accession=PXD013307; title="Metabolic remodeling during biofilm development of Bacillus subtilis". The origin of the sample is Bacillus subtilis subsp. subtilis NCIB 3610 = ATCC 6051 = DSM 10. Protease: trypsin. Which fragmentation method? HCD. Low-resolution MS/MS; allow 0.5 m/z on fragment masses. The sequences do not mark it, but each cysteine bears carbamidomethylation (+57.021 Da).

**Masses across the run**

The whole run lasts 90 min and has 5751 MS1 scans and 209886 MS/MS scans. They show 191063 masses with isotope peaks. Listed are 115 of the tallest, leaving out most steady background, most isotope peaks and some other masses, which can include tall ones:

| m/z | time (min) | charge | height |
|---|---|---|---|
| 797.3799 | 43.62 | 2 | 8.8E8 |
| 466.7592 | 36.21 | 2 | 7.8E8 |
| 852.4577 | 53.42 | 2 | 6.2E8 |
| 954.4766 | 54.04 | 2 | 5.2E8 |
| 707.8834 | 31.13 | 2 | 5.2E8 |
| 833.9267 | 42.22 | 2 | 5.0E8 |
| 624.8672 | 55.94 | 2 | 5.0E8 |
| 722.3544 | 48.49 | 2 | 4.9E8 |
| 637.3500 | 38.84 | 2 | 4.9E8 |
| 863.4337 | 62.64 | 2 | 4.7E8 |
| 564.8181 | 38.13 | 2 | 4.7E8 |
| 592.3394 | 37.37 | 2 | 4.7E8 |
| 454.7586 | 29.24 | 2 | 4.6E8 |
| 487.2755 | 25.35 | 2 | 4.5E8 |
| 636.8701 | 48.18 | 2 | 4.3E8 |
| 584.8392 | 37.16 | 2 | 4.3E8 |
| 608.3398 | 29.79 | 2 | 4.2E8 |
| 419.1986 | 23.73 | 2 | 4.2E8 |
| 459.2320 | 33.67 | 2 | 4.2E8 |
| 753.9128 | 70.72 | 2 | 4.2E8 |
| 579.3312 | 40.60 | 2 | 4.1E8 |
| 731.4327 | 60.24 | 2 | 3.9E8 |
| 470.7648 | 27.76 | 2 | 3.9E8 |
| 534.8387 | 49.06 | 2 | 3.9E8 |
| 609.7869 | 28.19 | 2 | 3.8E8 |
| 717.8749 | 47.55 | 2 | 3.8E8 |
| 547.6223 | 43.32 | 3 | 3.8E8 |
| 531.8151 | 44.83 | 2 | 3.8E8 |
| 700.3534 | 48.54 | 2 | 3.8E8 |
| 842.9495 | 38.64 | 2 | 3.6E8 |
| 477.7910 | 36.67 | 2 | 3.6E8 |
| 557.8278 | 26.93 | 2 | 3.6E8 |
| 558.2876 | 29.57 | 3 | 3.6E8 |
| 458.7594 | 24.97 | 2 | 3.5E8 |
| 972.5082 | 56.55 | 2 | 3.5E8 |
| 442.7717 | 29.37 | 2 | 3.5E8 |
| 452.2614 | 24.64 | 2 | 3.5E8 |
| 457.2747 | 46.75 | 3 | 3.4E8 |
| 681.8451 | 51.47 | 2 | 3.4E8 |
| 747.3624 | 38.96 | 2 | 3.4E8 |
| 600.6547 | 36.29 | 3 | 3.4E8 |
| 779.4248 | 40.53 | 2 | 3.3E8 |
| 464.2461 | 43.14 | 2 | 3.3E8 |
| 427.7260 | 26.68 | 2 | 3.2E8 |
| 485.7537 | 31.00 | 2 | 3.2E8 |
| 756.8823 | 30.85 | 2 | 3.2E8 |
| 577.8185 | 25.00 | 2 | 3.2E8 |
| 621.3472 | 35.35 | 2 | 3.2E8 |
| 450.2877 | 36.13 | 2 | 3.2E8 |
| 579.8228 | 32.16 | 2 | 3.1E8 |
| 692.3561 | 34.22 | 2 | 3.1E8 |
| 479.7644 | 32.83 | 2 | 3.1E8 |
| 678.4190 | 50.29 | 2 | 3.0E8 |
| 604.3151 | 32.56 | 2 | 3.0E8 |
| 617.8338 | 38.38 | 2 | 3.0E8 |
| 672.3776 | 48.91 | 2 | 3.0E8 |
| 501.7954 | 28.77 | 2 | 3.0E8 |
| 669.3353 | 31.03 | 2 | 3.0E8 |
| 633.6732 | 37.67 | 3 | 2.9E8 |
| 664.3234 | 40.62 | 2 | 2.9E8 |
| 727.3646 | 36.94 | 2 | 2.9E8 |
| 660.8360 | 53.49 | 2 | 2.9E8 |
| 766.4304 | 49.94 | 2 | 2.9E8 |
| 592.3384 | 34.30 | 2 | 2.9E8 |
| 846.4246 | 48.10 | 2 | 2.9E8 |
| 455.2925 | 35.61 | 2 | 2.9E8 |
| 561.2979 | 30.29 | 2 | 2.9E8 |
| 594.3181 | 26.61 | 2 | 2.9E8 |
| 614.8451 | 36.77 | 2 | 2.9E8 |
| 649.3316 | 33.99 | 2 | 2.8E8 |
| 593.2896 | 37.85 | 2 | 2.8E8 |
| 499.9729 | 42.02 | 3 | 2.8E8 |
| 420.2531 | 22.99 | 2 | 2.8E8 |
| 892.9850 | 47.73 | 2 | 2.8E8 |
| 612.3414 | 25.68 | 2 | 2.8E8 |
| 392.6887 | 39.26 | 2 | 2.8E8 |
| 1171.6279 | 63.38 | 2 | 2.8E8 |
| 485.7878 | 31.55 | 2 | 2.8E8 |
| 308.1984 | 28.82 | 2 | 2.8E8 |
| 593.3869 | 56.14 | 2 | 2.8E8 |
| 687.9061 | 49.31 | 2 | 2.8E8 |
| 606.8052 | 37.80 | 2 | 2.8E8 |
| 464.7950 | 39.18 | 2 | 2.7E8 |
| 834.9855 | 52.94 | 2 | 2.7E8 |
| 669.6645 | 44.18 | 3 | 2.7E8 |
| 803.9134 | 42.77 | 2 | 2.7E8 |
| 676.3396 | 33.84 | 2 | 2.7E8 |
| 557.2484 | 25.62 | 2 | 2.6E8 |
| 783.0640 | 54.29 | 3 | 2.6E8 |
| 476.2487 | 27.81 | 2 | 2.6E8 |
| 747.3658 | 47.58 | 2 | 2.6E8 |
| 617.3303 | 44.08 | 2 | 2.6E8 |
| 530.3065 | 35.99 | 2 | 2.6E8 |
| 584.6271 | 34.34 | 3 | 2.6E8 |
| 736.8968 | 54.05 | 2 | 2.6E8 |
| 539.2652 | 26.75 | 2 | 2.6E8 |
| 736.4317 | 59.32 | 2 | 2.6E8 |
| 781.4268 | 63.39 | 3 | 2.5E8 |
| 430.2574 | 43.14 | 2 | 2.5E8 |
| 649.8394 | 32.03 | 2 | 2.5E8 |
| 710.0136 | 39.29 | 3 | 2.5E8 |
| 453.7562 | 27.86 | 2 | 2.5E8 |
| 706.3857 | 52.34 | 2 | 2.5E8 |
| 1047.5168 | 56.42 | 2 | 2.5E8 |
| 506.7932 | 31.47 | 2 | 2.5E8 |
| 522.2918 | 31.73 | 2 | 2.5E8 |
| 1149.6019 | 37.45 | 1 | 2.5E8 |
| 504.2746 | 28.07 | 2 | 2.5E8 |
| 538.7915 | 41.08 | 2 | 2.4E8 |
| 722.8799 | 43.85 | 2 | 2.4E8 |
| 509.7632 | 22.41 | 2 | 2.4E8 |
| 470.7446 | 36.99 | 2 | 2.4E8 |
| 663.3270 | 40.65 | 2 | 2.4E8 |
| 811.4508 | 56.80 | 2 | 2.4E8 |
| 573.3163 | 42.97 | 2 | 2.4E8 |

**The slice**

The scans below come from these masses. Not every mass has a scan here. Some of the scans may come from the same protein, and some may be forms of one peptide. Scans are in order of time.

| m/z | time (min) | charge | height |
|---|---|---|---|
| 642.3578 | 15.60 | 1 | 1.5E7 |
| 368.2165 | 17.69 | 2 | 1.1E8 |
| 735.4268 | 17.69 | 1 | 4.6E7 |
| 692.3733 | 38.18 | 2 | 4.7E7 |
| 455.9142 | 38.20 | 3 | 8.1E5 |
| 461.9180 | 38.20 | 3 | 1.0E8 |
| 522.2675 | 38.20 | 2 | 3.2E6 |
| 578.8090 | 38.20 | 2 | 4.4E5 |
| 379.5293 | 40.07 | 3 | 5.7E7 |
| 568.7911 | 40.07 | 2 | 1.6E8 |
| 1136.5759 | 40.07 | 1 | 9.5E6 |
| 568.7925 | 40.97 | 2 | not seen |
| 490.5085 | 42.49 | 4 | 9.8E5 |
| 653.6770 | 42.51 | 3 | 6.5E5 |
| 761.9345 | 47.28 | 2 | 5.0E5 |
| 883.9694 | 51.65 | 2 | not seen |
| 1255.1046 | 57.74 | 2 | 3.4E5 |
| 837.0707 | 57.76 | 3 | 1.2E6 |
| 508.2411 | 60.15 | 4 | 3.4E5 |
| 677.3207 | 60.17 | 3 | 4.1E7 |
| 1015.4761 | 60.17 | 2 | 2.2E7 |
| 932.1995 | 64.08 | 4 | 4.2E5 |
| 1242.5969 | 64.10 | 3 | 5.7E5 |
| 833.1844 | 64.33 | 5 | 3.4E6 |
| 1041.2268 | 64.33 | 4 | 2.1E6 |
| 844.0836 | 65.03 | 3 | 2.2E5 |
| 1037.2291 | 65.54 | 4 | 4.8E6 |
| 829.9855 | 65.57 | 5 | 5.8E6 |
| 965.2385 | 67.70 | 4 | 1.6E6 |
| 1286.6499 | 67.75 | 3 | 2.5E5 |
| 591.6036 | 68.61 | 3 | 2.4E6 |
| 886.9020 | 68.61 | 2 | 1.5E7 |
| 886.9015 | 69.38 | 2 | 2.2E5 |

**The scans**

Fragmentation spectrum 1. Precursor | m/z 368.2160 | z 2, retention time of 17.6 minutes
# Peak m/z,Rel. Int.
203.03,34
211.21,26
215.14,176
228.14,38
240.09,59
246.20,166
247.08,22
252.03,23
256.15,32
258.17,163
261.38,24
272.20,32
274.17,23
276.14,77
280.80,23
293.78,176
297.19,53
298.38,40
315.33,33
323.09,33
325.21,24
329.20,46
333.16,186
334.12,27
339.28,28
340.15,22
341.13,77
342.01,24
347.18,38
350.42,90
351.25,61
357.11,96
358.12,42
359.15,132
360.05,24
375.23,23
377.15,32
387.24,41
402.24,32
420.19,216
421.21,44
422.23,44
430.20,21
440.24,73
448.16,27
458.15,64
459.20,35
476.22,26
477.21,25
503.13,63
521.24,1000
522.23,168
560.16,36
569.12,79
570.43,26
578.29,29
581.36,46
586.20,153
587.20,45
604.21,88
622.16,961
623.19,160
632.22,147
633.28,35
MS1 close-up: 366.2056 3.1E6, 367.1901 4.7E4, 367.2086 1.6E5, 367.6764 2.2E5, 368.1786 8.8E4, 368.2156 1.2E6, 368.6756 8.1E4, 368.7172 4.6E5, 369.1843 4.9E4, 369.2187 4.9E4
Assignment: LTTSSVK
Est. probability: 0.99
From: 5-methyltetrahydropteroyltriglutamate--homocysteine methyltransferase (metE, P80877)
Identified fragments: 246.20 is y2 | 333.16 is y3 | 420.19 is y4 | 521.24 is y5 | 622.16 is y6 | 215.14 is b2 | 228.14 is y2-H2O | 402.24 is y4-H2O | 604.21 is y6-H2O | 359.15 is p-H2O 2+ | 421.21 is y4 iso1 | 522.23 is y5 iso1 | 623.19 is y6 iso1

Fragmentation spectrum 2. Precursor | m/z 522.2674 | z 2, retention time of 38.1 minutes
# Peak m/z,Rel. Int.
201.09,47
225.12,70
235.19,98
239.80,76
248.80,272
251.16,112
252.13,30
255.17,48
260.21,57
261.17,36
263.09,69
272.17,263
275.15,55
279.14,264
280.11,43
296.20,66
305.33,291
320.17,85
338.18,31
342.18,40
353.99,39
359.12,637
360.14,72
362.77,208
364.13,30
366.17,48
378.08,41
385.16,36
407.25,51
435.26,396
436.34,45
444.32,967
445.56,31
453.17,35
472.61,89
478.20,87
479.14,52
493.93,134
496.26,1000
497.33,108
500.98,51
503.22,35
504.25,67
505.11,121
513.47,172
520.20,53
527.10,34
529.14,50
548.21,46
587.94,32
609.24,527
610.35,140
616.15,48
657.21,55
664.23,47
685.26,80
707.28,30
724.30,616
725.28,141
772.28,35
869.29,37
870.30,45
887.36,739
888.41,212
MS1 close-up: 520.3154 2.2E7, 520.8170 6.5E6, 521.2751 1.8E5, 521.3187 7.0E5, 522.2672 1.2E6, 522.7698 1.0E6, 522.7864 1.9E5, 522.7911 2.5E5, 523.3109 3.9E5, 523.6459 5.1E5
Assignment: GVYDIHSPR
Est. probability: 0.99
From: 5-methyltetrahydropteroyltriglutamate--homocysteine methyltransferase (metE, P80877)
Identified fragments: 272.17 is y2 | 359.12 is y3 | 496.26 is y4 | 248.80 is y4 2+ | 609.24 is y5 | 305.33 is y5 2+ | 724.30 is y6 | 362.77 is y6 2+ | 887.36 is y7 | 444.32 is y7 2+ | 493.93 is y8 2+ | 320.17 is b3 | 548.21 is b5 | 685.26 is b6 | 772.28 is b7 | 255.17 is y2-NH3 | 342.18 is y3-NH3 | 478.20 is y4-H2O | 707.28 is y6-NH3 | 870.30 is y7-NH3 | 520.20 is a5 | 513.47 is p-H2O 2+ | 360.14 is y3 iso1 | 497.33 is y4 iso1 | 610.35 is y5 iso1 | 725.28 is y6 iso1 | 888.41 is y7 iso1

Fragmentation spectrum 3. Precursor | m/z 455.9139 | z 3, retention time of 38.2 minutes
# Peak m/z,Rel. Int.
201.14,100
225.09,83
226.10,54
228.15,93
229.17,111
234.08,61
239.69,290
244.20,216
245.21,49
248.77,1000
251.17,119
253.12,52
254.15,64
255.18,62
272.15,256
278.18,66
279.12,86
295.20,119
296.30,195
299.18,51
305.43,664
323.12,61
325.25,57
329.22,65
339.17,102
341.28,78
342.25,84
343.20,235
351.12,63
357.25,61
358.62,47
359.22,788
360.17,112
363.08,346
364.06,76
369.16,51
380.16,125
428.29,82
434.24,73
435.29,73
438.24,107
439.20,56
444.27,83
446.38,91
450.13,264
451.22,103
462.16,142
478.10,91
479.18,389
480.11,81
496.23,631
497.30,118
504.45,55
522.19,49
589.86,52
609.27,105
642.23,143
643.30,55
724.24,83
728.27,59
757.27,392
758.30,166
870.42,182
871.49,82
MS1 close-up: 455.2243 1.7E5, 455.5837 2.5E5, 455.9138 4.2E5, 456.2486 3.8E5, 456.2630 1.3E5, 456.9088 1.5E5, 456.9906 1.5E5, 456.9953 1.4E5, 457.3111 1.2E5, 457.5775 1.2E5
Assignment: unidentified

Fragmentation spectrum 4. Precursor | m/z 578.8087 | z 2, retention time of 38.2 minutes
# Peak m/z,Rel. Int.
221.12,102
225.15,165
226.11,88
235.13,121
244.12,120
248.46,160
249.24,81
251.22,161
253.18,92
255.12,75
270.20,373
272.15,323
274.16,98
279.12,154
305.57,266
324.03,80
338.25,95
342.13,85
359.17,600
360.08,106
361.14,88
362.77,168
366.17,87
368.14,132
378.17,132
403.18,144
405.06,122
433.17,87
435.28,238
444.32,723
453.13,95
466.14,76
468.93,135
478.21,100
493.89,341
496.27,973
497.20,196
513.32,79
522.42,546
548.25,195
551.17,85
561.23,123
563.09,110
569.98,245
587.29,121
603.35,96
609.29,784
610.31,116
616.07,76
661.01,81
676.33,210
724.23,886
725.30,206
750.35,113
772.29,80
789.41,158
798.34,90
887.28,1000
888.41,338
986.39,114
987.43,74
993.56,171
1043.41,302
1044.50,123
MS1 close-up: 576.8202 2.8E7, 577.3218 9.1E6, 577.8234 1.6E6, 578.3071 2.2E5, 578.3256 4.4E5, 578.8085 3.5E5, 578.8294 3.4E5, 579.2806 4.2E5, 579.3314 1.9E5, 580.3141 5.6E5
Relative to scan 2, the neutral mass is about 113.08 Da heavier. The two peak together, so the shorter may have broken off the longer in the ion source. Recurring here: that scan's y3, y4, y5, y6, y6 2+, y7, y7 2+ and y8 2+. Shifted by that mass: that scan's b3 to 433.17 (b4 here), b6 to 798.34 (b7 here).
Assignment: LGVYDIHSPR
Est. probability: 0.99
From: 5-methyltetrahydropteroyltriglutamate--homocysteine methyltransferase (metE, P80877)
Identified fragments: 272.15 is y2 | 359.17 is y3 | 496.27 is y4 | 609.29 is y5 | 724.23 is y6 | 362.77 is y6 2+ | 887.28 is y7 | 444.32 is y7 2+ | 986.39 is y8 | 493.89 is y8 2+ | 1043.41 is y9 | 522.42 is y9 2+ | 270.20 is b3 | 433.17 is b4 | 548.25 is b5 | 798.34 is b7 | 255.12 is y2-NH3 | 342.13 is y3-NH3 | 478.21 is y4-H2O | 513.32 is y9-H2O 2+ | 569.98 is p-H2O 2+ | 360.08 is y3 iso1 | 497.20 is y4 iso1 | 610.31 is y5 iso1 | 725.30 is y6 iso1 | 888.41 is y7 iso1 | 987.43 is y8 iso1 | 1044.50 is y9 iso1

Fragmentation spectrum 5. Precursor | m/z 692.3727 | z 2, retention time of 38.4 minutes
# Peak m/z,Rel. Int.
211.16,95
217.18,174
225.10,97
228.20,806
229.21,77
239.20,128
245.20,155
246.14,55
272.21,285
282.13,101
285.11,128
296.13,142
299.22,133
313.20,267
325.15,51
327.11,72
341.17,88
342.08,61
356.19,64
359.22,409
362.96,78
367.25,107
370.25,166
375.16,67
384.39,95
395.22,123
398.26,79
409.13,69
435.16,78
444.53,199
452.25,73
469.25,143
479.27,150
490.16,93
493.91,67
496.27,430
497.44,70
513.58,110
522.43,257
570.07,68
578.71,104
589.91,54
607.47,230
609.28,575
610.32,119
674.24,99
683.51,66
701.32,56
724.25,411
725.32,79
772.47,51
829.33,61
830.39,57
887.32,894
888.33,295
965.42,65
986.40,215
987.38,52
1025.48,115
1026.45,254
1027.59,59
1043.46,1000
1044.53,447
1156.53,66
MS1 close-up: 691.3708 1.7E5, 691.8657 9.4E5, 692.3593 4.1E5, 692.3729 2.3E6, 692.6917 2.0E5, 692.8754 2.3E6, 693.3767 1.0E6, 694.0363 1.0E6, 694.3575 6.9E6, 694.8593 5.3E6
Against scan 4, the neutral mass is about 227.13 Da heavier. The two peak together, so the shorter may have broken off the longer in the ion source. The peaks in common include scan 4's y4, y5, y6, y7, y8, y8 2+, y9 and y9 2+. Moved by the same mass: that scan's b7 to 1025.48 (b10 here).
Assignment: GLGLGVYDIHSPR
Est. probability: 0.99
From: 5-methyltetrahydropteroyltriglutamate--homocysteine methyltransferase (metE, P80877)
Identified fragments: 272.21 is y2 | 359.22 is y3 | 496.27 is y4 | 609.28 is y5 | 724.25 is y6 | 887.32 is y7 | 986.40 is y8 | 493.91 is y8 2+ | 1043.46 is y9 | 522.43 is y9 2+ | 1156.53 is y10 | 578.71 is y10 2+ | 607.47 is y11 2+ | 228.20 is b3 | 341.17 is b4 | 398.26 is b5 | 1025.48 is b10 | 1026.45 is y9-NH3 | 313.20 is a4 | 370.25 is a5 | 469.25 is a6 | 479.27 is b6-H2O or y4-NH3 | 683.51 is p-H2O 2+ | 610.32 is y5 iso1 | 725.32 is y6 iso1 | 987.38 is y8 iso1 | 1027.59 is y9-NH3 iso1 | 1044.53 is y9 iso1

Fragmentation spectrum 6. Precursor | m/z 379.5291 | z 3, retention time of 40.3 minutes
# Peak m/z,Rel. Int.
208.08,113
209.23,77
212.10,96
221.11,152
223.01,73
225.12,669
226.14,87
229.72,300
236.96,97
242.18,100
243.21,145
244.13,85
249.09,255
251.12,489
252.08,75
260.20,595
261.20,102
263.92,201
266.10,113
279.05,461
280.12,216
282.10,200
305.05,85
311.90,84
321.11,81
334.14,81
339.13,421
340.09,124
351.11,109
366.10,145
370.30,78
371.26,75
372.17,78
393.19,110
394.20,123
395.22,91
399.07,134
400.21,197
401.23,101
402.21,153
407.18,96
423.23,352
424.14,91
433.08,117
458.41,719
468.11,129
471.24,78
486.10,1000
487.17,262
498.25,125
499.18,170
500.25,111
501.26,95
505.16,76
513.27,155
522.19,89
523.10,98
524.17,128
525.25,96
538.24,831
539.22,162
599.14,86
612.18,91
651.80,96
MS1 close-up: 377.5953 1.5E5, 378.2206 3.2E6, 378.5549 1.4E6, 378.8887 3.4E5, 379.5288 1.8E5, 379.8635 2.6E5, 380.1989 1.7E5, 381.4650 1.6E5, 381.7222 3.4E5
Assignment: SHGGFLDYLK
Est. probability: 0.99
From: 5-methyltetrahydropteroyltriglutamate--homocysteine methyltransferase (metE, P80877)
Identified fragments: 260.20 is y2 | 423.23 is y3 | 538.24 is y4 | 225.12 is b2 | 282.10 is b3 | 339.13 is b4 | 486.10 is b5 | 242.18 is y2-H2O | 321.11 is b4-H2O | 424.14 is y3 iso1 | 487.17 is b5 iso1 | 539.22 is y4 iso1

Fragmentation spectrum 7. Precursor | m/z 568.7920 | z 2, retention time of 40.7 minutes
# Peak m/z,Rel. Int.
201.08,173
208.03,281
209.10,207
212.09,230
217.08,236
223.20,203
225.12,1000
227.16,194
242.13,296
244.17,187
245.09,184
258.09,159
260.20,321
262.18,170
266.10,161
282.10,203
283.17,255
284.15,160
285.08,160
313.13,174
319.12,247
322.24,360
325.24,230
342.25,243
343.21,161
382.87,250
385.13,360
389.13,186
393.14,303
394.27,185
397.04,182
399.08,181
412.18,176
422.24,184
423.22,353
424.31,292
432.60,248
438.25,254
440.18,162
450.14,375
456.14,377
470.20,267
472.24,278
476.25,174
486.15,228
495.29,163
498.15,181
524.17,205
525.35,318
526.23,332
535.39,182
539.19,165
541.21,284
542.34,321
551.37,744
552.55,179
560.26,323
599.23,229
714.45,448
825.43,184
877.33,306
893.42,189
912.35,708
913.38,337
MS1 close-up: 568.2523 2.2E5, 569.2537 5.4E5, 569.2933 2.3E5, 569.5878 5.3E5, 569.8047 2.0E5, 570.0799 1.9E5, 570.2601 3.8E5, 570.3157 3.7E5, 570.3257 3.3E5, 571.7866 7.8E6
Same neutral mass as scan 6, at another charge and at about the same time. Recurring here: scan 6's b2, b3, b5, y2 and y3.
Assignment: SHGGFLDYLK
Est. probability: 0.99
From: 5-methyltetrahydropteroyltriglutamate--homocysteine methyltransferase (metE, P80877)
Identified fragments: 260.20 is y2 | 423.22 is y3 | 912.35 is y8 | 525.35 is y9 2+ | 225.12 is b2 | 282.10 is b3 | 486.15 is b5 | 599.23 is b6 | 714.45 is b7 | 877.33 is b8 | 242.13 is y2-H2O | 560.26 is p-H2O 2+ | 913.38 is y8 iso1

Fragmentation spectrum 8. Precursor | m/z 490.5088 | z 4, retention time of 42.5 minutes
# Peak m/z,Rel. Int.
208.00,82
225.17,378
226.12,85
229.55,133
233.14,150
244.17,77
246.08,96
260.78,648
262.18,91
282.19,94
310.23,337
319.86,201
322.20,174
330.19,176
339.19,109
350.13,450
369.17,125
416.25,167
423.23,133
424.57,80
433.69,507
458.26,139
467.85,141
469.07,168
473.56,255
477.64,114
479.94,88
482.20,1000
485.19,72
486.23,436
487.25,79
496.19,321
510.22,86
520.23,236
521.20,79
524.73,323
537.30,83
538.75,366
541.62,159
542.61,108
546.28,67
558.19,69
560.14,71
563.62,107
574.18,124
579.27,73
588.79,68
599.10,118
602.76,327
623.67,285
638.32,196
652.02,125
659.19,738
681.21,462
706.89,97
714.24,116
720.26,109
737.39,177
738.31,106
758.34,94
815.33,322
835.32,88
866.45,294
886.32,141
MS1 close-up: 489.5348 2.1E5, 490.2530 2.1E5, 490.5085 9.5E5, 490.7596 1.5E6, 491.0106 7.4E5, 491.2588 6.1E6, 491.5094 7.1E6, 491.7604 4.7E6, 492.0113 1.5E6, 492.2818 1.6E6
Relative to scan 7, the neutral mass is about 822.44 Da heavier. Shared peaks include that scan's b2, b3, b7 and y3.
Assignment: SHGGFLDYLK(but)NHPYLK
Est. probability: 0.85
From: 5-methyltetrahydropteroyltriglutamate--homocysteine methyltransferase (metE, P80877)
Identified fragments: 423.23 is y3 | 520.23 is y4 | 260.78 is y4 2+ | 485.19 is y7 2+ | 623.67 is y9 2+ | 681.21 is y10 2+ | 737.39 is y11 2+ | 560.14 is y13 3+ | 579.27 is y14 3+ | 225.17 is b2 | 282.19 is b3 | 339.19 is b4 | 714.24 is b7 | 496.19 is b9 2+ | 652.02 is b11 2+ | 720.26 is b12 2+ | 521.20 is y4 iso1

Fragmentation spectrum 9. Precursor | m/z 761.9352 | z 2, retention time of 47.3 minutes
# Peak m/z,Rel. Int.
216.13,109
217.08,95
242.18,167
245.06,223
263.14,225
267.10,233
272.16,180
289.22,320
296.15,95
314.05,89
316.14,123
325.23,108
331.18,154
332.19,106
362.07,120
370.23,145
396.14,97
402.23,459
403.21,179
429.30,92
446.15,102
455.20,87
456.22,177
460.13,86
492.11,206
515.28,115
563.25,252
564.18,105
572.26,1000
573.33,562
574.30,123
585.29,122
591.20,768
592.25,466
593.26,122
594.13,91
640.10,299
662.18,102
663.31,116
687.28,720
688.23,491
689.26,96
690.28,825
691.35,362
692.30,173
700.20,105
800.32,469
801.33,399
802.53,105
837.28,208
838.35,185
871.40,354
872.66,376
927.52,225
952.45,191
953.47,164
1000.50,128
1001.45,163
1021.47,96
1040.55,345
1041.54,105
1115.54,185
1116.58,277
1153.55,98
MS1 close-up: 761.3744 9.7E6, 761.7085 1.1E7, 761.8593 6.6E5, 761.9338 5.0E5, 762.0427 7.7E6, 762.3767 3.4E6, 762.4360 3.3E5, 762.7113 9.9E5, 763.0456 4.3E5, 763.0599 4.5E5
Assignment: AGIQIIQVDEPALR
Est. probability: 0.60
From: 5-methyltetrahydropteroyltriglutamate--homocysteine methyltransferase (metE, P80877), if the peptide is right
Identified fragments: 456.22 is y4 | 585.29 is y5 | 700.20 is y6 | 927.52 is y8 | 1040.55 is y9 | 1153.55 is y10 | 242.18 is b3 | 370.23 is b4 | 455.20 is a5 or y8-H2O 2+ | 1041.54 is y9 iso1

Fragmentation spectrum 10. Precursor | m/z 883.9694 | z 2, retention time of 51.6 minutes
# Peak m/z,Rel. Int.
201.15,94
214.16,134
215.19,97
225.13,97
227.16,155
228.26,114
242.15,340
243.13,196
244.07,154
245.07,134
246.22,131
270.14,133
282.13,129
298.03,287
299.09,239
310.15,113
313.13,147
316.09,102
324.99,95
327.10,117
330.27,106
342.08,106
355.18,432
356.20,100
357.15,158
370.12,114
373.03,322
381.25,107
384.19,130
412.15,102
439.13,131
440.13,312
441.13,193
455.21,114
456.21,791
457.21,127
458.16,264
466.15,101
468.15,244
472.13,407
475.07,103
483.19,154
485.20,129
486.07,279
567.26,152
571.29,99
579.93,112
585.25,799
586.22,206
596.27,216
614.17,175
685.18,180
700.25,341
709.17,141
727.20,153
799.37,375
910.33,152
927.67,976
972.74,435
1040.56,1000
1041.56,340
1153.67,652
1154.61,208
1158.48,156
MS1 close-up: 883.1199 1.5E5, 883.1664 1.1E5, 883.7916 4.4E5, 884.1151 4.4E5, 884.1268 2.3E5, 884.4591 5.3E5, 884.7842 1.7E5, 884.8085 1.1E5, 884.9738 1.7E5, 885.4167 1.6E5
Assignment: EDAGIQIIQVDEPALR
Est. probability: 0.99
From: 5-methyltetrahydropteroyltriglutamate--homocysteine methyltransferase (metE, P80877)
Identified fragments: 456.21 is y4 | 585.25 is y5 | 700.25 is y6 | 799.37 is y7 | 1040.56 is y9 | 1153.67 is y10 | 316.09 is b3 | 373.03 is b4 | 486.07 is b5 | 614.17 is b6 | 727.20 is b7 | 270.14 is y2-H2O | 567.26 is y5-H2O | 298.03 is b3-H2O | 468.15 is b5-H2O | 596.27 is b6-H2O | 458.16 is a5 | 457.21 is y4 iso1 | 1041.56 is y9 iso1 | 1154.61 is y10 iso1

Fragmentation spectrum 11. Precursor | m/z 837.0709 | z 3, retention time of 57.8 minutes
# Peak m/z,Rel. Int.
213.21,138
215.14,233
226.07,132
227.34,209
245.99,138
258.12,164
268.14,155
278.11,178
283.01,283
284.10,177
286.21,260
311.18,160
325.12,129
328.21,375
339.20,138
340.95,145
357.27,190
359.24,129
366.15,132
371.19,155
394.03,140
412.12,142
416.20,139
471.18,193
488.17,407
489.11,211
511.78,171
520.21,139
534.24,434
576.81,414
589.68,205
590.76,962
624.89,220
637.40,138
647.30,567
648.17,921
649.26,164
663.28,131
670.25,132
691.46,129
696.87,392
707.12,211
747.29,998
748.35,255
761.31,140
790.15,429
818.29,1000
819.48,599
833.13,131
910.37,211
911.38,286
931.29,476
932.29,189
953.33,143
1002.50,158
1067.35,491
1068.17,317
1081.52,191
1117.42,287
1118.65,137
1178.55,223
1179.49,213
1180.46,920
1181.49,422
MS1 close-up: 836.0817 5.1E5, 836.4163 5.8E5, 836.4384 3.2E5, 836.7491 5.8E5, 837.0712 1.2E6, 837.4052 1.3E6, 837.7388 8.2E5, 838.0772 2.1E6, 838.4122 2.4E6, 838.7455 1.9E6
Assignment: VPSTEEM(ox)YNIIVDALAVCPTDR
Est. probability: 0.98
From: 5-methyltetrahydropteroyltriglutamate--homocysteine methyltransferase (metE, P80877)
Identified fragments: 488.17 is y4 | 648.17 is y5 | 747.29 is y6 | 818.29 is y7 | 1117.42 is y10 | 953.33 is b8 | 1067.35 is b9 | 1180.46 is b10 | 647.30 is b11 2+ | 696.87 is b12 2+ | 471.18 is y4-NH3 | 790.15 is b14 2+ or b7 | 931.29 is y8 or b17 2+ | 1002.50 is y9 or b18-H2O 2+ | 649.26 is y5 iso1 | 748.35 is y6 iso1 | 819.48 is y7 iso1 | 1068.17 is b9 iso1 | 1181.49 is b10 iso1

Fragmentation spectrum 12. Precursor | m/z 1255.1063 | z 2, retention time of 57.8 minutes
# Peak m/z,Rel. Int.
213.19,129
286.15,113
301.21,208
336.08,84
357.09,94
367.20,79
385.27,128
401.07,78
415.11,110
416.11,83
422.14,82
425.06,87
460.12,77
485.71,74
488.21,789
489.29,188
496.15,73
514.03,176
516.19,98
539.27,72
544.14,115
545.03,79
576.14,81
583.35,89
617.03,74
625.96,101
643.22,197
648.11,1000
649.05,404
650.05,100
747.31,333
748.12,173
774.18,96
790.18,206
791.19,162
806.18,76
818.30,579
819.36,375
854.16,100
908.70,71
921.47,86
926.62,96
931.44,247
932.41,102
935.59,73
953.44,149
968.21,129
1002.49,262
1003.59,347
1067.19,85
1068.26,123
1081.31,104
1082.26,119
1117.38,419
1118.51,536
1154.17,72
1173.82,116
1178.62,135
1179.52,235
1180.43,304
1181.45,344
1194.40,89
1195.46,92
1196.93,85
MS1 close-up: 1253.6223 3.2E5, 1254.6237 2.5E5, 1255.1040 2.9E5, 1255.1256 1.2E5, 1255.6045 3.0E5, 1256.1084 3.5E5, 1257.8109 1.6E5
Same neutral mass as scan 11, in a different charge state and at about the same time. Shared peaks include that scan's b8, b9, b10, y4, y5, y6, y7 and y10.
Assignment: VPSTEEM(ox)YNIIVDALAVCPTDR
Est. probability: 0.99
From: 5-methyltetrahydropteroyltriglutamate--homocysteine methyltransferase (metE, P80877)
Identified fragments: 488.21 is y4 | 648.11 is y5 | 747.31 is y6 | 818.30 is y7 | 931.44 is y8 | 1002.49 is y9 | 1117.38 is y10 | 385.27 is b4 | 514.03 is b5 | 643.22 is b6 | 790.18 is b7 | 953.44 is b8 | 1067.19 is b9 | 1180.43 is b10 | 367.20 is b4-H2O | 496.15 is b5-H2O | 357.09 is a4 | 489.29 is y4 iso1 | 649.05 is y5 iso1 | 748.12 is y6 iso1 | 819.36 is y7 iso1 | 932.41 is y8 iso1

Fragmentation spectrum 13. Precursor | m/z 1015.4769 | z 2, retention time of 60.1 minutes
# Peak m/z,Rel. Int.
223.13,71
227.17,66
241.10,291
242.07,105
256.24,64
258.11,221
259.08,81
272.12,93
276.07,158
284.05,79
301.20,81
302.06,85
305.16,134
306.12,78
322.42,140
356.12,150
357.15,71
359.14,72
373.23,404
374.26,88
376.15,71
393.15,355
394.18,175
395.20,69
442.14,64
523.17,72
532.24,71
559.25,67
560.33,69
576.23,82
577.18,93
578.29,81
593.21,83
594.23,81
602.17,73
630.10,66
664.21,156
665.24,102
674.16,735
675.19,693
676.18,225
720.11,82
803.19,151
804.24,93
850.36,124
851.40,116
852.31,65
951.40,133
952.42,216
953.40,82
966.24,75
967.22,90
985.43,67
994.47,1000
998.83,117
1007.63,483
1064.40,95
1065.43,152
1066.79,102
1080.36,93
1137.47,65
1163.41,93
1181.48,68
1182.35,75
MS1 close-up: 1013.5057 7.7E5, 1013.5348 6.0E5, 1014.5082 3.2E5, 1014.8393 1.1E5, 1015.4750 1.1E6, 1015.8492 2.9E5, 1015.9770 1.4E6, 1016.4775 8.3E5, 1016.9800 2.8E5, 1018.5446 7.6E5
Assignment: TRDWDEYLTWAAEAFR
Est. probability: 0.99
From: 5-methyltetrahydropteroyltriglutamate--homocysteine methyltransferase (metE, P80877)
Identified fragments: 393.15 is y3 | 593.21 is y5 | 664.21 is y6 | 850.36 is y7 | 951.40 is y8 | 1064.40 is y9 | 258.11 is b2 | 373.23 is b3 | 559.25 is b4 | 674.16 is b5 | 803.19 is b6 | 966.24 is b7 | 305.16 is y2-NH3 | 376.15 is y3-NH3 | 576.23 is y5-NH3 | 241.10 is b2-NH3 | 356.12 is b3-NH3 | 1163.41 is b9-NH3 | 374.26 is b3 iso1 | 804.24 is b6 iso1

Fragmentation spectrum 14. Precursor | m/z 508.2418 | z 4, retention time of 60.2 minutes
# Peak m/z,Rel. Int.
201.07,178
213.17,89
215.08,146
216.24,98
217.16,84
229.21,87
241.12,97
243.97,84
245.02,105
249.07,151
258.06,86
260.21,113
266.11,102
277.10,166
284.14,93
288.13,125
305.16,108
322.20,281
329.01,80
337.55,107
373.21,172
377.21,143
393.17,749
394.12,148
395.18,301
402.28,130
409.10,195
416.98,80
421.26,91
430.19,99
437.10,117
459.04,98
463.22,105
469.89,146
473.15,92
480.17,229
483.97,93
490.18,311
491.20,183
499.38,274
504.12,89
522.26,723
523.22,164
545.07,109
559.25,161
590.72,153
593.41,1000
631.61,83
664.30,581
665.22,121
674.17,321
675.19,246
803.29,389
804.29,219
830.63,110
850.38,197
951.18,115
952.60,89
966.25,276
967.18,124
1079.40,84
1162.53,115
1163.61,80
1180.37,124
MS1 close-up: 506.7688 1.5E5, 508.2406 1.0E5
Same neutral mass as scan 13, in a different charge state and at about the same time. Shared peaks include scan 13's b3, b4, b5, b6, y3, y5, y6 and y7.
Assignment: TRDWDEYLTWAAEAFR
Est. probability: 0.99
From: 5-methyltetrahydropteroyltriglutamate--homocysteine methyltransferase (metE, P80877)
Identified fragments: 322.20 is y2 | 393.17 is y3 | 522.26 is y4 | 593.41 is y5 | 664.30 is y6 | 850.38 is y7 | 258.06 is b2 | 373.21 is b3 | 559.25 is b4 | 674.17 is b5 | 803.29 is b6 | 402.28 is b6 2+ | 483.97 is b7 2+ | 1079.40 is b8 | 590.72 is b9 2+ | 305.16 is y2-NH3 | 241.12 is b2-NH3 | 1162.53 is b9-H2O | 394.12 is y3 iso1 | 523.22 is y4 iso1 | 665.22 is y6 iso1 | 804.29 is b6 iso1 | 1163.61 is b9-H2O iso1

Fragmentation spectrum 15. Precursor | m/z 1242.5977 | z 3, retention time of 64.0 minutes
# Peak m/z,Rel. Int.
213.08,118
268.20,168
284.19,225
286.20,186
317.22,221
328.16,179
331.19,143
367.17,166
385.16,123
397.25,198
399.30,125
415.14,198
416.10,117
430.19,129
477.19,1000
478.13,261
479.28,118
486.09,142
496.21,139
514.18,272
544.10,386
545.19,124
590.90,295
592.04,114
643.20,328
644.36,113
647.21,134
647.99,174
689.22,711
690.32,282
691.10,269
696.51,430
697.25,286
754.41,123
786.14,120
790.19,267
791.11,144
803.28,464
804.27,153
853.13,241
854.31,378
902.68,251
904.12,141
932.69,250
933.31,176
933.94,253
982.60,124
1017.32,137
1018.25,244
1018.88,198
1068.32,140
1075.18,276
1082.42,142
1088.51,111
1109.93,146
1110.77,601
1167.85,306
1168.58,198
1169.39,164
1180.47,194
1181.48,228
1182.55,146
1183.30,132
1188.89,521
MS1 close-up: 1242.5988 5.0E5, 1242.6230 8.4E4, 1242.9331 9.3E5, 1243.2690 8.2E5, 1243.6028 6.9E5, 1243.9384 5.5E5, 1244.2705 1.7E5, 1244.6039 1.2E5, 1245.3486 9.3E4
Compared with scan 12, this peptide measures about 1216.57 Da heavier. Recurring here: scan 12's b4, b5, b6, b7 and b10.
Assignment: VPSTEEM(ox)YNIIVDALAVCPTDRFWVNPDCGLK
Est. probability: 0.99
From: 5-methyltetrahydropteroyltriglutamate--homocysteine methyltransferase (metE, P80877)
Identified fragments: 317.22 is y3 | 477.19 is y4 | 689.22 is y6 | 803.28 is y7 | 1088.51 is y9 | 696.51 is y11 2+ | 982.60 is y16 2+ | 1018.25 is y17 2+ | 1109.93 is y19 2+ | 284.19 is b3 | 385.16 is b4 | 514.18 is b5 | 643.20 is b6 | 790.19 is b7 | 1180.47 is b10 | 1110.77 is b20 2+ | 367.17 is b4-H2O | 496.21 is b5-H2O | 1167.85 is b21 2+ or y20 2+ | 478.13 is y4 iso1 | 644.36 is b6 iso1 | 690.32 is y6 iso1 | 791.11 is b7 iso1 | 804.27 is y7 iso1

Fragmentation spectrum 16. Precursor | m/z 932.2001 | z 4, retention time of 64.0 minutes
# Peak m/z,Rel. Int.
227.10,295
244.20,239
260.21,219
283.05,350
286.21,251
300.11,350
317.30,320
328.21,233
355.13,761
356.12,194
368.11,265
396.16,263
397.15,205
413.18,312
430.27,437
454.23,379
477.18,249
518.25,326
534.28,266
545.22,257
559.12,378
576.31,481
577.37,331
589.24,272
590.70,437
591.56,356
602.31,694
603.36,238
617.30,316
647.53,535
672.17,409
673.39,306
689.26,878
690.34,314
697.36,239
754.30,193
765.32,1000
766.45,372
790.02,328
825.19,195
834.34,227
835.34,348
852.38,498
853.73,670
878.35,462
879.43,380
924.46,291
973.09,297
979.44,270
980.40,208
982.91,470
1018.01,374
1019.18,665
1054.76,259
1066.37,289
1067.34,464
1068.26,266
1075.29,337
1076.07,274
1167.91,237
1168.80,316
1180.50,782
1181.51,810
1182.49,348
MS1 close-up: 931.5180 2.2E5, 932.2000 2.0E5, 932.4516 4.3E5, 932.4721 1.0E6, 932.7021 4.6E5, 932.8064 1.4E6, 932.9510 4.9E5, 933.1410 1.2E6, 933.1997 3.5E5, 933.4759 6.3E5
The same neutral mass as scan 15, in a different charge state and at about the same time. The peaks in common include scan 15's b10, y3, y4, y6, y16 2+ and y17 2+.
Assignment: VPSTEEM(ox)YNIIVDALAVCPTDRFWVNPDCGLK
Est. probability: 0.90
From: 5-methyltetrahydropteroyltriglutamate--homocysteine methyltransferase (metE, P80877)
Identified fragments: 260.21 is y2 | 317.30 is y3 | 477.18 is y4 | 689.26 is y6 | 982.91 is y16 2+ | 1018.01 is y17 2+ | 979.44 is y25 3+ | 1067.34 is b9 | 534.28 is b9 2+ | 1180.50 is b10 | 754.30 is b13 2+ or y12 2+ | 1167.91 is b21 2+ or y20 2+ | 690.34 is y6 iso1 | 1068.26 is b9 iso1

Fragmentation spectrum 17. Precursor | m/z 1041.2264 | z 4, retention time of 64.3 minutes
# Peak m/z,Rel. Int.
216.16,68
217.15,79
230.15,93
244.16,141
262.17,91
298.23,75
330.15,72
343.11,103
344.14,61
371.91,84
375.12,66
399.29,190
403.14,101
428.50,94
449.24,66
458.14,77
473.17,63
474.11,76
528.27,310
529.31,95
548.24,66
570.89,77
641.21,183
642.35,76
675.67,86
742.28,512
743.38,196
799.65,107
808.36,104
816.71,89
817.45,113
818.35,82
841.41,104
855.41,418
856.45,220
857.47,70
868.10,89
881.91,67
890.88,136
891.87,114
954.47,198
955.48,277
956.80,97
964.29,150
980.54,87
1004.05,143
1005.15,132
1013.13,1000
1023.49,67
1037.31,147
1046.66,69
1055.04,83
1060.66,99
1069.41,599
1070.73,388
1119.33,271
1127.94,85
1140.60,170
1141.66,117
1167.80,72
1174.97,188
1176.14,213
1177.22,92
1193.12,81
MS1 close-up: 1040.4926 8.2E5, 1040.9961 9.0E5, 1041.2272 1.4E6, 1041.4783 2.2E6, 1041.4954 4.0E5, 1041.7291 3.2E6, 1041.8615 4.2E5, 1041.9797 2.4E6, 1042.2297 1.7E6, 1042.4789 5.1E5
Assignment: NETQIHTHM(ox)CYSNFEDIVDTINDLDADVITIEHSR
Est. probability: 0.99
From: 5-methyltetrahydropteroyltriglutamate--homocysteine methyltransferase (metE, P80877)
Identified fragments: 262.17 is y2 | 399.29 is y3 | 528.27 is y4 | 641.21 is y5 | 742.28 is y6 | 371.91 is y6 2+ | 855.41 is y7 | 954.47 is y8 | 1069.41 is y9 | 1140.60 is y10 | 570.89 is y10 2+ | 1127.94 is y20 2+ | 1193.12 is y30 3+ | 473.17 is b4 | 816.71 is b13 2+ | 1176.14 is b19 2+ | 216.16 is a2 | 244.16 is b2 or y2-H2O | 529.31 is y4 iso1 | 642.35 is y5 iso1 | 743.38 is y6 iso1 | 856.45 is y7 iso1 | 1141.66 is y10 iso1

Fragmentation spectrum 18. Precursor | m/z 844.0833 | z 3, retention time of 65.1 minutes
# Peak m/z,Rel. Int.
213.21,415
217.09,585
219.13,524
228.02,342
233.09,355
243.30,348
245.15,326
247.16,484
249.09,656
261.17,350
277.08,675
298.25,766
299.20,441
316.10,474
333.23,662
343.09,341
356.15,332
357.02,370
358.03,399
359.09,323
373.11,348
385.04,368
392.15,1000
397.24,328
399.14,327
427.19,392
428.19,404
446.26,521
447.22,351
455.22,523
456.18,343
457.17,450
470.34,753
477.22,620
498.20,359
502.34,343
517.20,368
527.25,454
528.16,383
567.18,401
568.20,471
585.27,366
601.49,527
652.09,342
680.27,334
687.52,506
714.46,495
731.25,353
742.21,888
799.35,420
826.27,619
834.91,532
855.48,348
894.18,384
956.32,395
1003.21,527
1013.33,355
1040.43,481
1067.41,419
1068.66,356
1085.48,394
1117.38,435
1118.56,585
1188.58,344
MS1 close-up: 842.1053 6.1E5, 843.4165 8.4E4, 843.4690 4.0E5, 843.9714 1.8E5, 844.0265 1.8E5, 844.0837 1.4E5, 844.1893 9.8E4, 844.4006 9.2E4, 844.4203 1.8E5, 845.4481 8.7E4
Assignment: FEDIVDTINDLDADVITIEHSR
Est. probability: 0.90
From: 5-methyltetrahydropteroyltriglutamate--homocysteine methyltransferase (metE, P80877)
Identified fragments: 399.14 is y3 | 855.48 is y7 | 799.35 is y14 2+ | 277.08 is b2 | 392.15 is b3 | 731.25 is b13 2+ | 249.09 is a2 | 742.21 is y6 or y13 2+

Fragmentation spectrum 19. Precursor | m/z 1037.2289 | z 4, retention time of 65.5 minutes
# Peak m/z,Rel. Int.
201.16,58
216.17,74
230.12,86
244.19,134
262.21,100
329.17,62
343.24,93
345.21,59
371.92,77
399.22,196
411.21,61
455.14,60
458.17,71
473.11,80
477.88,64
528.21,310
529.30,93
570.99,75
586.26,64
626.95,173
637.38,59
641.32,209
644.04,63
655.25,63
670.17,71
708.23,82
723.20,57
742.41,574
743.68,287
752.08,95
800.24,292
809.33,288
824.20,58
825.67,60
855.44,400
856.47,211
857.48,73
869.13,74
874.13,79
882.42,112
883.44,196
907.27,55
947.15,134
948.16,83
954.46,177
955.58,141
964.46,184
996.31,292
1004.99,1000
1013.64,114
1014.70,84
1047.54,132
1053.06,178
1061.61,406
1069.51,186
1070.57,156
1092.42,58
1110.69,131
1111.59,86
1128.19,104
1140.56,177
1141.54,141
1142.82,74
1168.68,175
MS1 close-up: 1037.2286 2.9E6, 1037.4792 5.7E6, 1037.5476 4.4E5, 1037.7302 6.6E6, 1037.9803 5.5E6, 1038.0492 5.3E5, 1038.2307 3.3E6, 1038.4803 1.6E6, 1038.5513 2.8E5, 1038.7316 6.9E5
Against scan 17, the neutral mass is about 15.99 Da lighter. The peaks in common include scan 17's y4, y5, y6, y7, y8, y9, y10 and y10 2+.
Assignment: NETQIHTHMCYSNFEDIVDTINDLDADVITIEHSR
Est. probability: 0.99
From: 5-methyltetrahydropteroyltriglutamate--homocysteine methyltransferase (metE, P80877)
Identified fragments: 262.21 is y2 | 399.22 is y3 | 528.21 is y4 | 641.32 is y5 | 742.41 is y6 | 855.44 is y7 | 954.46 is y8 | 477.88 is y8 2+ | 1069.51 is y9 | 1140.56 is y10 | 570.99 is y10 2+ | 1013.64 is y18 2+ | 345.21 is b3 | 473.11 is b4 | 586.26 is b5 | 723.20 is b6 | 1092.42 is b9 | 626.95 is b10 2+ | 809.33 is b13 2+ | 947.15 is b15 2+ | 1110.69 is b18 2+ | 455.14 is b4-H2O | 216.17 is a2 | 244.19 is b2 or y2-H2O | 752.08 is b12 2+ or y20 3+ | 882.42 is b14 2+ or y23 3+ | 964.46 is y17 2+ or b24 3+ | 529.30 is y4 iso1 | 856.47 is y7 iso1 | 1070.57 is y9 iso1 | 1141.54 is y10 iso1

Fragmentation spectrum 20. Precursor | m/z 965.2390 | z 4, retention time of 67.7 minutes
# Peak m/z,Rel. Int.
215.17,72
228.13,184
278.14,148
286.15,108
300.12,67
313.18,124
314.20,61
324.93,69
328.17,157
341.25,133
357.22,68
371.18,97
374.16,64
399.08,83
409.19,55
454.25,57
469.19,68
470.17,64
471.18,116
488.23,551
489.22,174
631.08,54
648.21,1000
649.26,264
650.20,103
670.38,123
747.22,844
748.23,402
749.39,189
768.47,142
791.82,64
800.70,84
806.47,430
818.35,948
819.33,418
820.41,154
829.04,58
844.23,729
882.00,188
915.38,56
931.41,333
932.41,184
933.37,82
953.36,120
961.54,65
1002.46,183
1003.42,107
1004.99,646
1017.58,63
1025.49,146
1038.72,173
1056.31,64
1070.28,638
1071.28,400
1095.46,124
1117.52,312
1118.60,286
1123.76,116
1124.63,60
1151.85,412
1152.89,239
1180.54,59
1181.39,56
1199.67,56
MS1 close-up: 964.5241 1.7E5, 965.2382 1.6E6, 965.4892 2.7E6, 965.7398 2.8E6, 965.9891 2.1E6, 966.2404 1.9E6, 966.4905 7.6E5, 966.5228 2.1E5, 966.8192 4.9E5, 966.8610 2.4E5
Against scan 5, this peptide measures about 2474.20 Da heavier. The peaks in common include scan 5's b3, b4 and b10.
Assignment: GLGLGVYDIHSPRVPSTEEMYNIIVDALAVCPTDR
Est. probability: 0.90
From: 5-methyltetrahydropteroyltriglutamate--homocysteine methyltransferase (metE, P80877)
Identified fragments: 488.23 is y4 | 648.21 is y5 | 747.22 is y6 | 818.35 is y7 | 931.41 is y8 | 1002.46 is y9 | 1117.52 is y10 | 228.13 is b3 | 341.25 is b4 | 1025.49 is b10 | 1004.99 is b19 2+ | 1070.28 is b20 2+ | 1151.85 is b21 2+ | 806.47 is b22 3+ | 471.18 is y4-NH3 | 313.18 is a4 | 489.22 is y4 iso1 | 649.26 is y5 iso1 | 748.23 is y6 iso1 | 819.33 is y7 iso1 | 932.41 is y8 iso1 | 1003.42 is y9 iso1

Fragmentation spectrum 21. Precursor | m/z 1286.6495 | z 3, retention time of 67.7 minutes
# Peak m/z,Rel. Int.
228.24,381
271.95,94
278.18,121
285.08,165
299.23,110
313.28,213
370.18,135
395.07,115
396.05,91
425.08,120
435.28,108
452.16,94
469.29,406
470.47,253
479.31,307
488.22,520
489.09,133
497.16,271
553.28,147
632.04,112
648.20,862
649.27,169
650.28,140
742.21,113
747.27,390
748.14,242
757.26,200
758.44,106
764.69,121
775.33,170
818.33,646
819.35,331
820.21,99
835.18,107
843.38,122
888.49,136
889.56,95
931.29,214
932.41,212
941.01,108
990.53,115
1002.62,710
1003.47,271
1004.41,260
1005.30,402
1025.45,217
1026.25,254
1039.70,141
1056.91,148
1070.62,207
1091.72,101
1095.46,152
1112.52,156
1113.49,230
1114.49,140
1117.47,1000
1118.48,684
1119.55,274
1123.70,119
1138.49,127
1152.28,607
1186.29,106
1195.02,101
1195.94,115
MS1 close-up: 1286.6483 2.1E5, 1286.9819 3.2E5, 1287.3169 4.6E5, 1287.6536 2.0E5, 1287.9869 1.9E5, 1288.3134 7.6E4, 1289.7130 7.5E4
The same neutral mass as scan 20, in a different charge state and at about the same time. Recurring here: that scan's b10, y4, y5, y6, y7, y9 and y10.
Assignment: GLGLGVYDIHSPRVPSTEEMYNIIVDALAVCPTDR
Est. probability: 0.90
From: 5-methyltetrahydropteroyltriglutamate--homocysteine methyltransferase (metE, P80877)
Identified fragments: 488.22 is y4 | 648.20 is y5 | 747.27 is y6 | 818.33 is y7 | 1002.62 is y9 | 1117.47 is y10 | 990.53 is y17 2+ | 497.16 is b6 | 775.33 is b8 | 888.49 is b9 | 1025.45 is b10 | 1112.52 is b11 | 479.31 is b6-H2O | 370.18 is a5 | 469.29 is a6 | 489.09 is y4 iso1 | 649.27 is y5 iso1 | 748.14 is y6 iso1 | 819.35 is y7 iso1 | 889.56 is b9 iso1 | 1003.47 is y9 iso1 | 1118.48 is y10 iso1

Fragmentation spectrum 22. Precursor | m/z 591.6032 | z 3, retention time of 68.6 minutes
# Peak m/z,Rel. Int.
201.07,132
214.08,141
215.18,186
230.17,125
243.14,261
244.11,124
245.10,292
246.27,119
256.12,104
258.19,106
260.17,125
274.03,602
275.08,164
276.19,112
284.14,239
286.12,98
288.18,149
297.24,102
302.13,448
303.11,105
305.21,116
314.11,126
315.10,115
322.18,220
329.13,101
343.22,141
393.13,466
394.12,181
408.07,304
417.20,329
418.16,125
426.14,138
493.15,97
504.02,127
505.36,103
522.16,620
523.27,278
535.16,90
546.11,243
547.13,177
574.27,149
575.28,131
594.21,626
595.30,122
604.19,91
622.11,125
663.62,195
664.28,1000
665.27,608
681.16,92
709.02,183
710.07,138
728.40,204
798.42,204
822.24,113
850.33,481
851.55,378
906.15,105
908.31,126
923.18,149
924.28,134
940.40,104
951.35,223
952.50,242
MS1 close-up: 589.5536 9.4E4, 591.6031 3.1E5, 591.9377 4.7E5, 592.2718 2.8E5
Relative to scan 14, this peptide measures about 257.15 Da lighter. Recurring here: that scan's y2, y3, y4, y6 and y7. Moved by the same mass: that scan's b4 to 302.13 (b2 here), b6 to 546.11 (b4 here), b8 to 822.24 (b6 here).
Assignment: DWDEYLTWAAEAFR
Est. probability: 0.99
From: 5-methyltetrahydropteroyltriglutamate--homocysteine methyltransferase (metE, P80877)
Identified fragments: 322.18 is y2 | 393.13 is y3 | 522.16 is y4 | 297.24 is y5 2+ | 664.28 is y6 | 850.33 is y7 | 426.14 is y7 2+ | 951.35 is y8 | 302.13 is b2 | 546.11 is b4 | 822.24 is b6 | 274.03 is a2 | 681.16 is a5 | 523.27 is y4 iso1

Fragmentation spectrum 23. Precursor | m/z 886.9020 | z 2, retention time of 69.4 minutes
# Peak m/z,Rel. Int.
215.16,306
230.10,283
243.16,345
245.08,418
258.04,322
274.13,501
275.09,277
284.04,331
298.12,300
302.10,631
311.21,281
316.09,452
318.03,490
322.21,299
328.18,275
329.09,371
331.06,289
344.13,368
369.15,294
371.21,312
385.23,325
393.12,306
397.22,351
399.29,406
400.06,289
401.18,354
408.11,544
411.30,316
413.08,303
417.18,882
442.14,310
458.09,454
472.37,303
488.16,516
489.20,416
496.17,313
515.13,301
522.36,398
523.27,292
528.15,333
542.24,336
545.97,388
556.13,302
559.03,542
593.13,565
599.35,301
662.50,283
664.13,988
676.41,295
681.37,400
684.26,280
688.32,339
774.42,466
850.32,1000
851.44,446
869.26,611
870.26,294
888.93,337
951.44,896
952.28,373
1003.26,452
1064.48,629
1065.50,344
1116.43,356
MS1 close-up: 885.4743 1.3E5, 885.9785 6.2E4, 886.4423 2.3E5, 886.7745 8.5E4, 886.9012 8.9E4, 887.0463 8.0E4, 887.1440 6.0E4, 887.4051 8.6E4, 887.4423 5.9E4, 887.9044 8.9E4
Same neutral mass as scan 22, at another charge. Recurring here: scan 22's b2, b4, y2, y3, y4, y6, y7 and y8.
Assignment: DWDEYLTWAAEAFR
Est. probability: 0.99
From: 5-methyltetrahydropteroyltriglutamate--homocysteine methyltransferase (metE, P80877)
Identified fragments: 322.21 is y2 | 393.12 is y3 | 522.36 is y4 | 593.13 is y5 | 664.13 is y6 | 850.32 is y7 | 951.44 is y8 | 1064.48 is y9 | 302.10 is b2 | 417.18 is b3 | 545.97 is b4 | 284.04 is b2-H2O | 528.15 is b4-H2O | 274.13 is a2 | 851.44 is y7 iso1 | 952.28 is y8 iso1 | 1065.50 is y9 iso1

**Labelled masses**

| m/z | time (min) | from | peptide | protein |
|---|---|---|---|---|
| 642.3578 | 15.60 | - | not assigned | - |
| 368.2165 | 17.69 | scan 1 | LTTSSVK | metE |
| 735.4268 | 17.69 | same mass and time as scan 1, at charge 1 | LTTSSVK | metE |
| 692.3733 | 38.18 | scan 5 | GLGLGVYDIHSPR | metE |
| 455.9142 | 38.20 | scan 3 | not assigned | - |
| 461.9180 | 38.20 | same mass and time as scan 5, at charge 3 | GLGLGVYDIHSPR | metE |
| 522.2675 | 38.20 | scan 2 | GVYDIHSPR | metE |
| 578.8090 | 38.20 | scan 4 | LGVYDIHSPR | metE |
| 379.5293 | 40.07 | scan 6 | SHGGFLDYLK | metE |
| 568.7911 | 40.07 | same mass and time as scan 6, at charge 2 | SHGGFLDYLK | metE |
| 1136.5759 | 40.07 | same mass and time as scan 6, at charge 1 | SHGGFLDYLK | metE |
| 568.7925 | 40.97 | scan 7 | SHGGFLDYLK | metE |
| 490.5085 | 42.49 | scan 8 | SHGGFLDYLK(but)NHPYLK | metE |
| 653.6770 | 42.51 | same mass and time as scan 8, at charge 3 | SHGGFLDYLK(but)NHPYLK | metE |
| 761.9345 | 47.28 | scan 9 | AGIQIIQVDEPALR (uncertain) | metE, if the peptide is right |
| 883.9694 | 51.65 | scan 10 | EDAGIQIIQVDEPALR | metE |
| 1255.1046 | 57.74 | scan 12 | VPSTEEM(ox)YNIIVDALAVCPTDR | metE |
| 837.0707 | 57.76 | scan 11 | VPSTEEM(ox)YNIIVDALAVCPTDR | metE |
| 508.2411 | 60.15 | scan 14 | TRDWDEYLTWAAEAFR | metE |
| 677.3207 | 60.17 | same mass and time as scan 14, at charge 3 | TRDWDEYLTWAAEAFR | metE |
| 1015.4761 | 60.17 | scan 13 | TRDWDEYLTWAAEAFR | metE |
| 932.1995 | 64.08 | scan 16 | VPSTEEM(ox)YNIIVDALAVCPTDRFWVNPDCGLK | metE |
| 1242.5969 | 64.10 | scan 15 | VPSTEEM(ox)YNIIVDALAVCPTDRFWVNPDCGLK | metE |
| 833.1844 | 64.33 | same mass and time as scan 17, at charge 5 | NETQIHTHM(ox)CYSNFEDIVDTINDLDADVITIEHSR | metE |
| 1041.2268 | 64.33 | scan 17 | NETQIHTHM(ox)CYSNFEDIVDTINDLDADVITIEHSR | metE |
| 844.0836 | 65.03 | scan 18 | FEDIVDTINDLDADVITIEHSR | metE |
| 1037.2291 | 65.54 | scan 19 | NETQIHTHMCYSNFEDIVDTINDLDADVITIEHSR | metE |
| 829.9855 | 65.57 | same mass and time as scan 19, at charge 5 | NETQIHTHMCYSNFEDIVDTINDLDADVITIEHSR | metE |
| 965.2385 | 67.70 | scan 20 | GLGLGVYDIHSPRVPSTEEMYNIIVDALAVCPTDR | metE |
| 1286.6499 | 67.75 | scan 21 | GLGLGVYDIHSPRVPSTEEMYNIIVDALAVCPTDR | metE |
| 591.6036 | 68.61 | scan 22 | DWDEYLTWAAEAFR | metE |
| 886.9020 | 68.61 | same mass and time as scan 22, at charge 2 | DWDEYLTWAAEAFR | metE |
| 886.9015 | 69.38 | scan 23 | DWDEYLTWAAEAFR | metE |

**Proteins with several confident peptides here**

- Scans 1, 2, 4, 5, 6, 7, 8, 10, 11, 12, 13, 14, 15, 16, 17, 18, 19, 20, 21, 22 and 23: 14 peptides of 5-methyltetrahydropteroyltriglutamate--homocysteine methyltransferase (metE, P80877). These scans cover residues 593-608 and 615-733 of its 762 residues. Scan 9 may belong here too.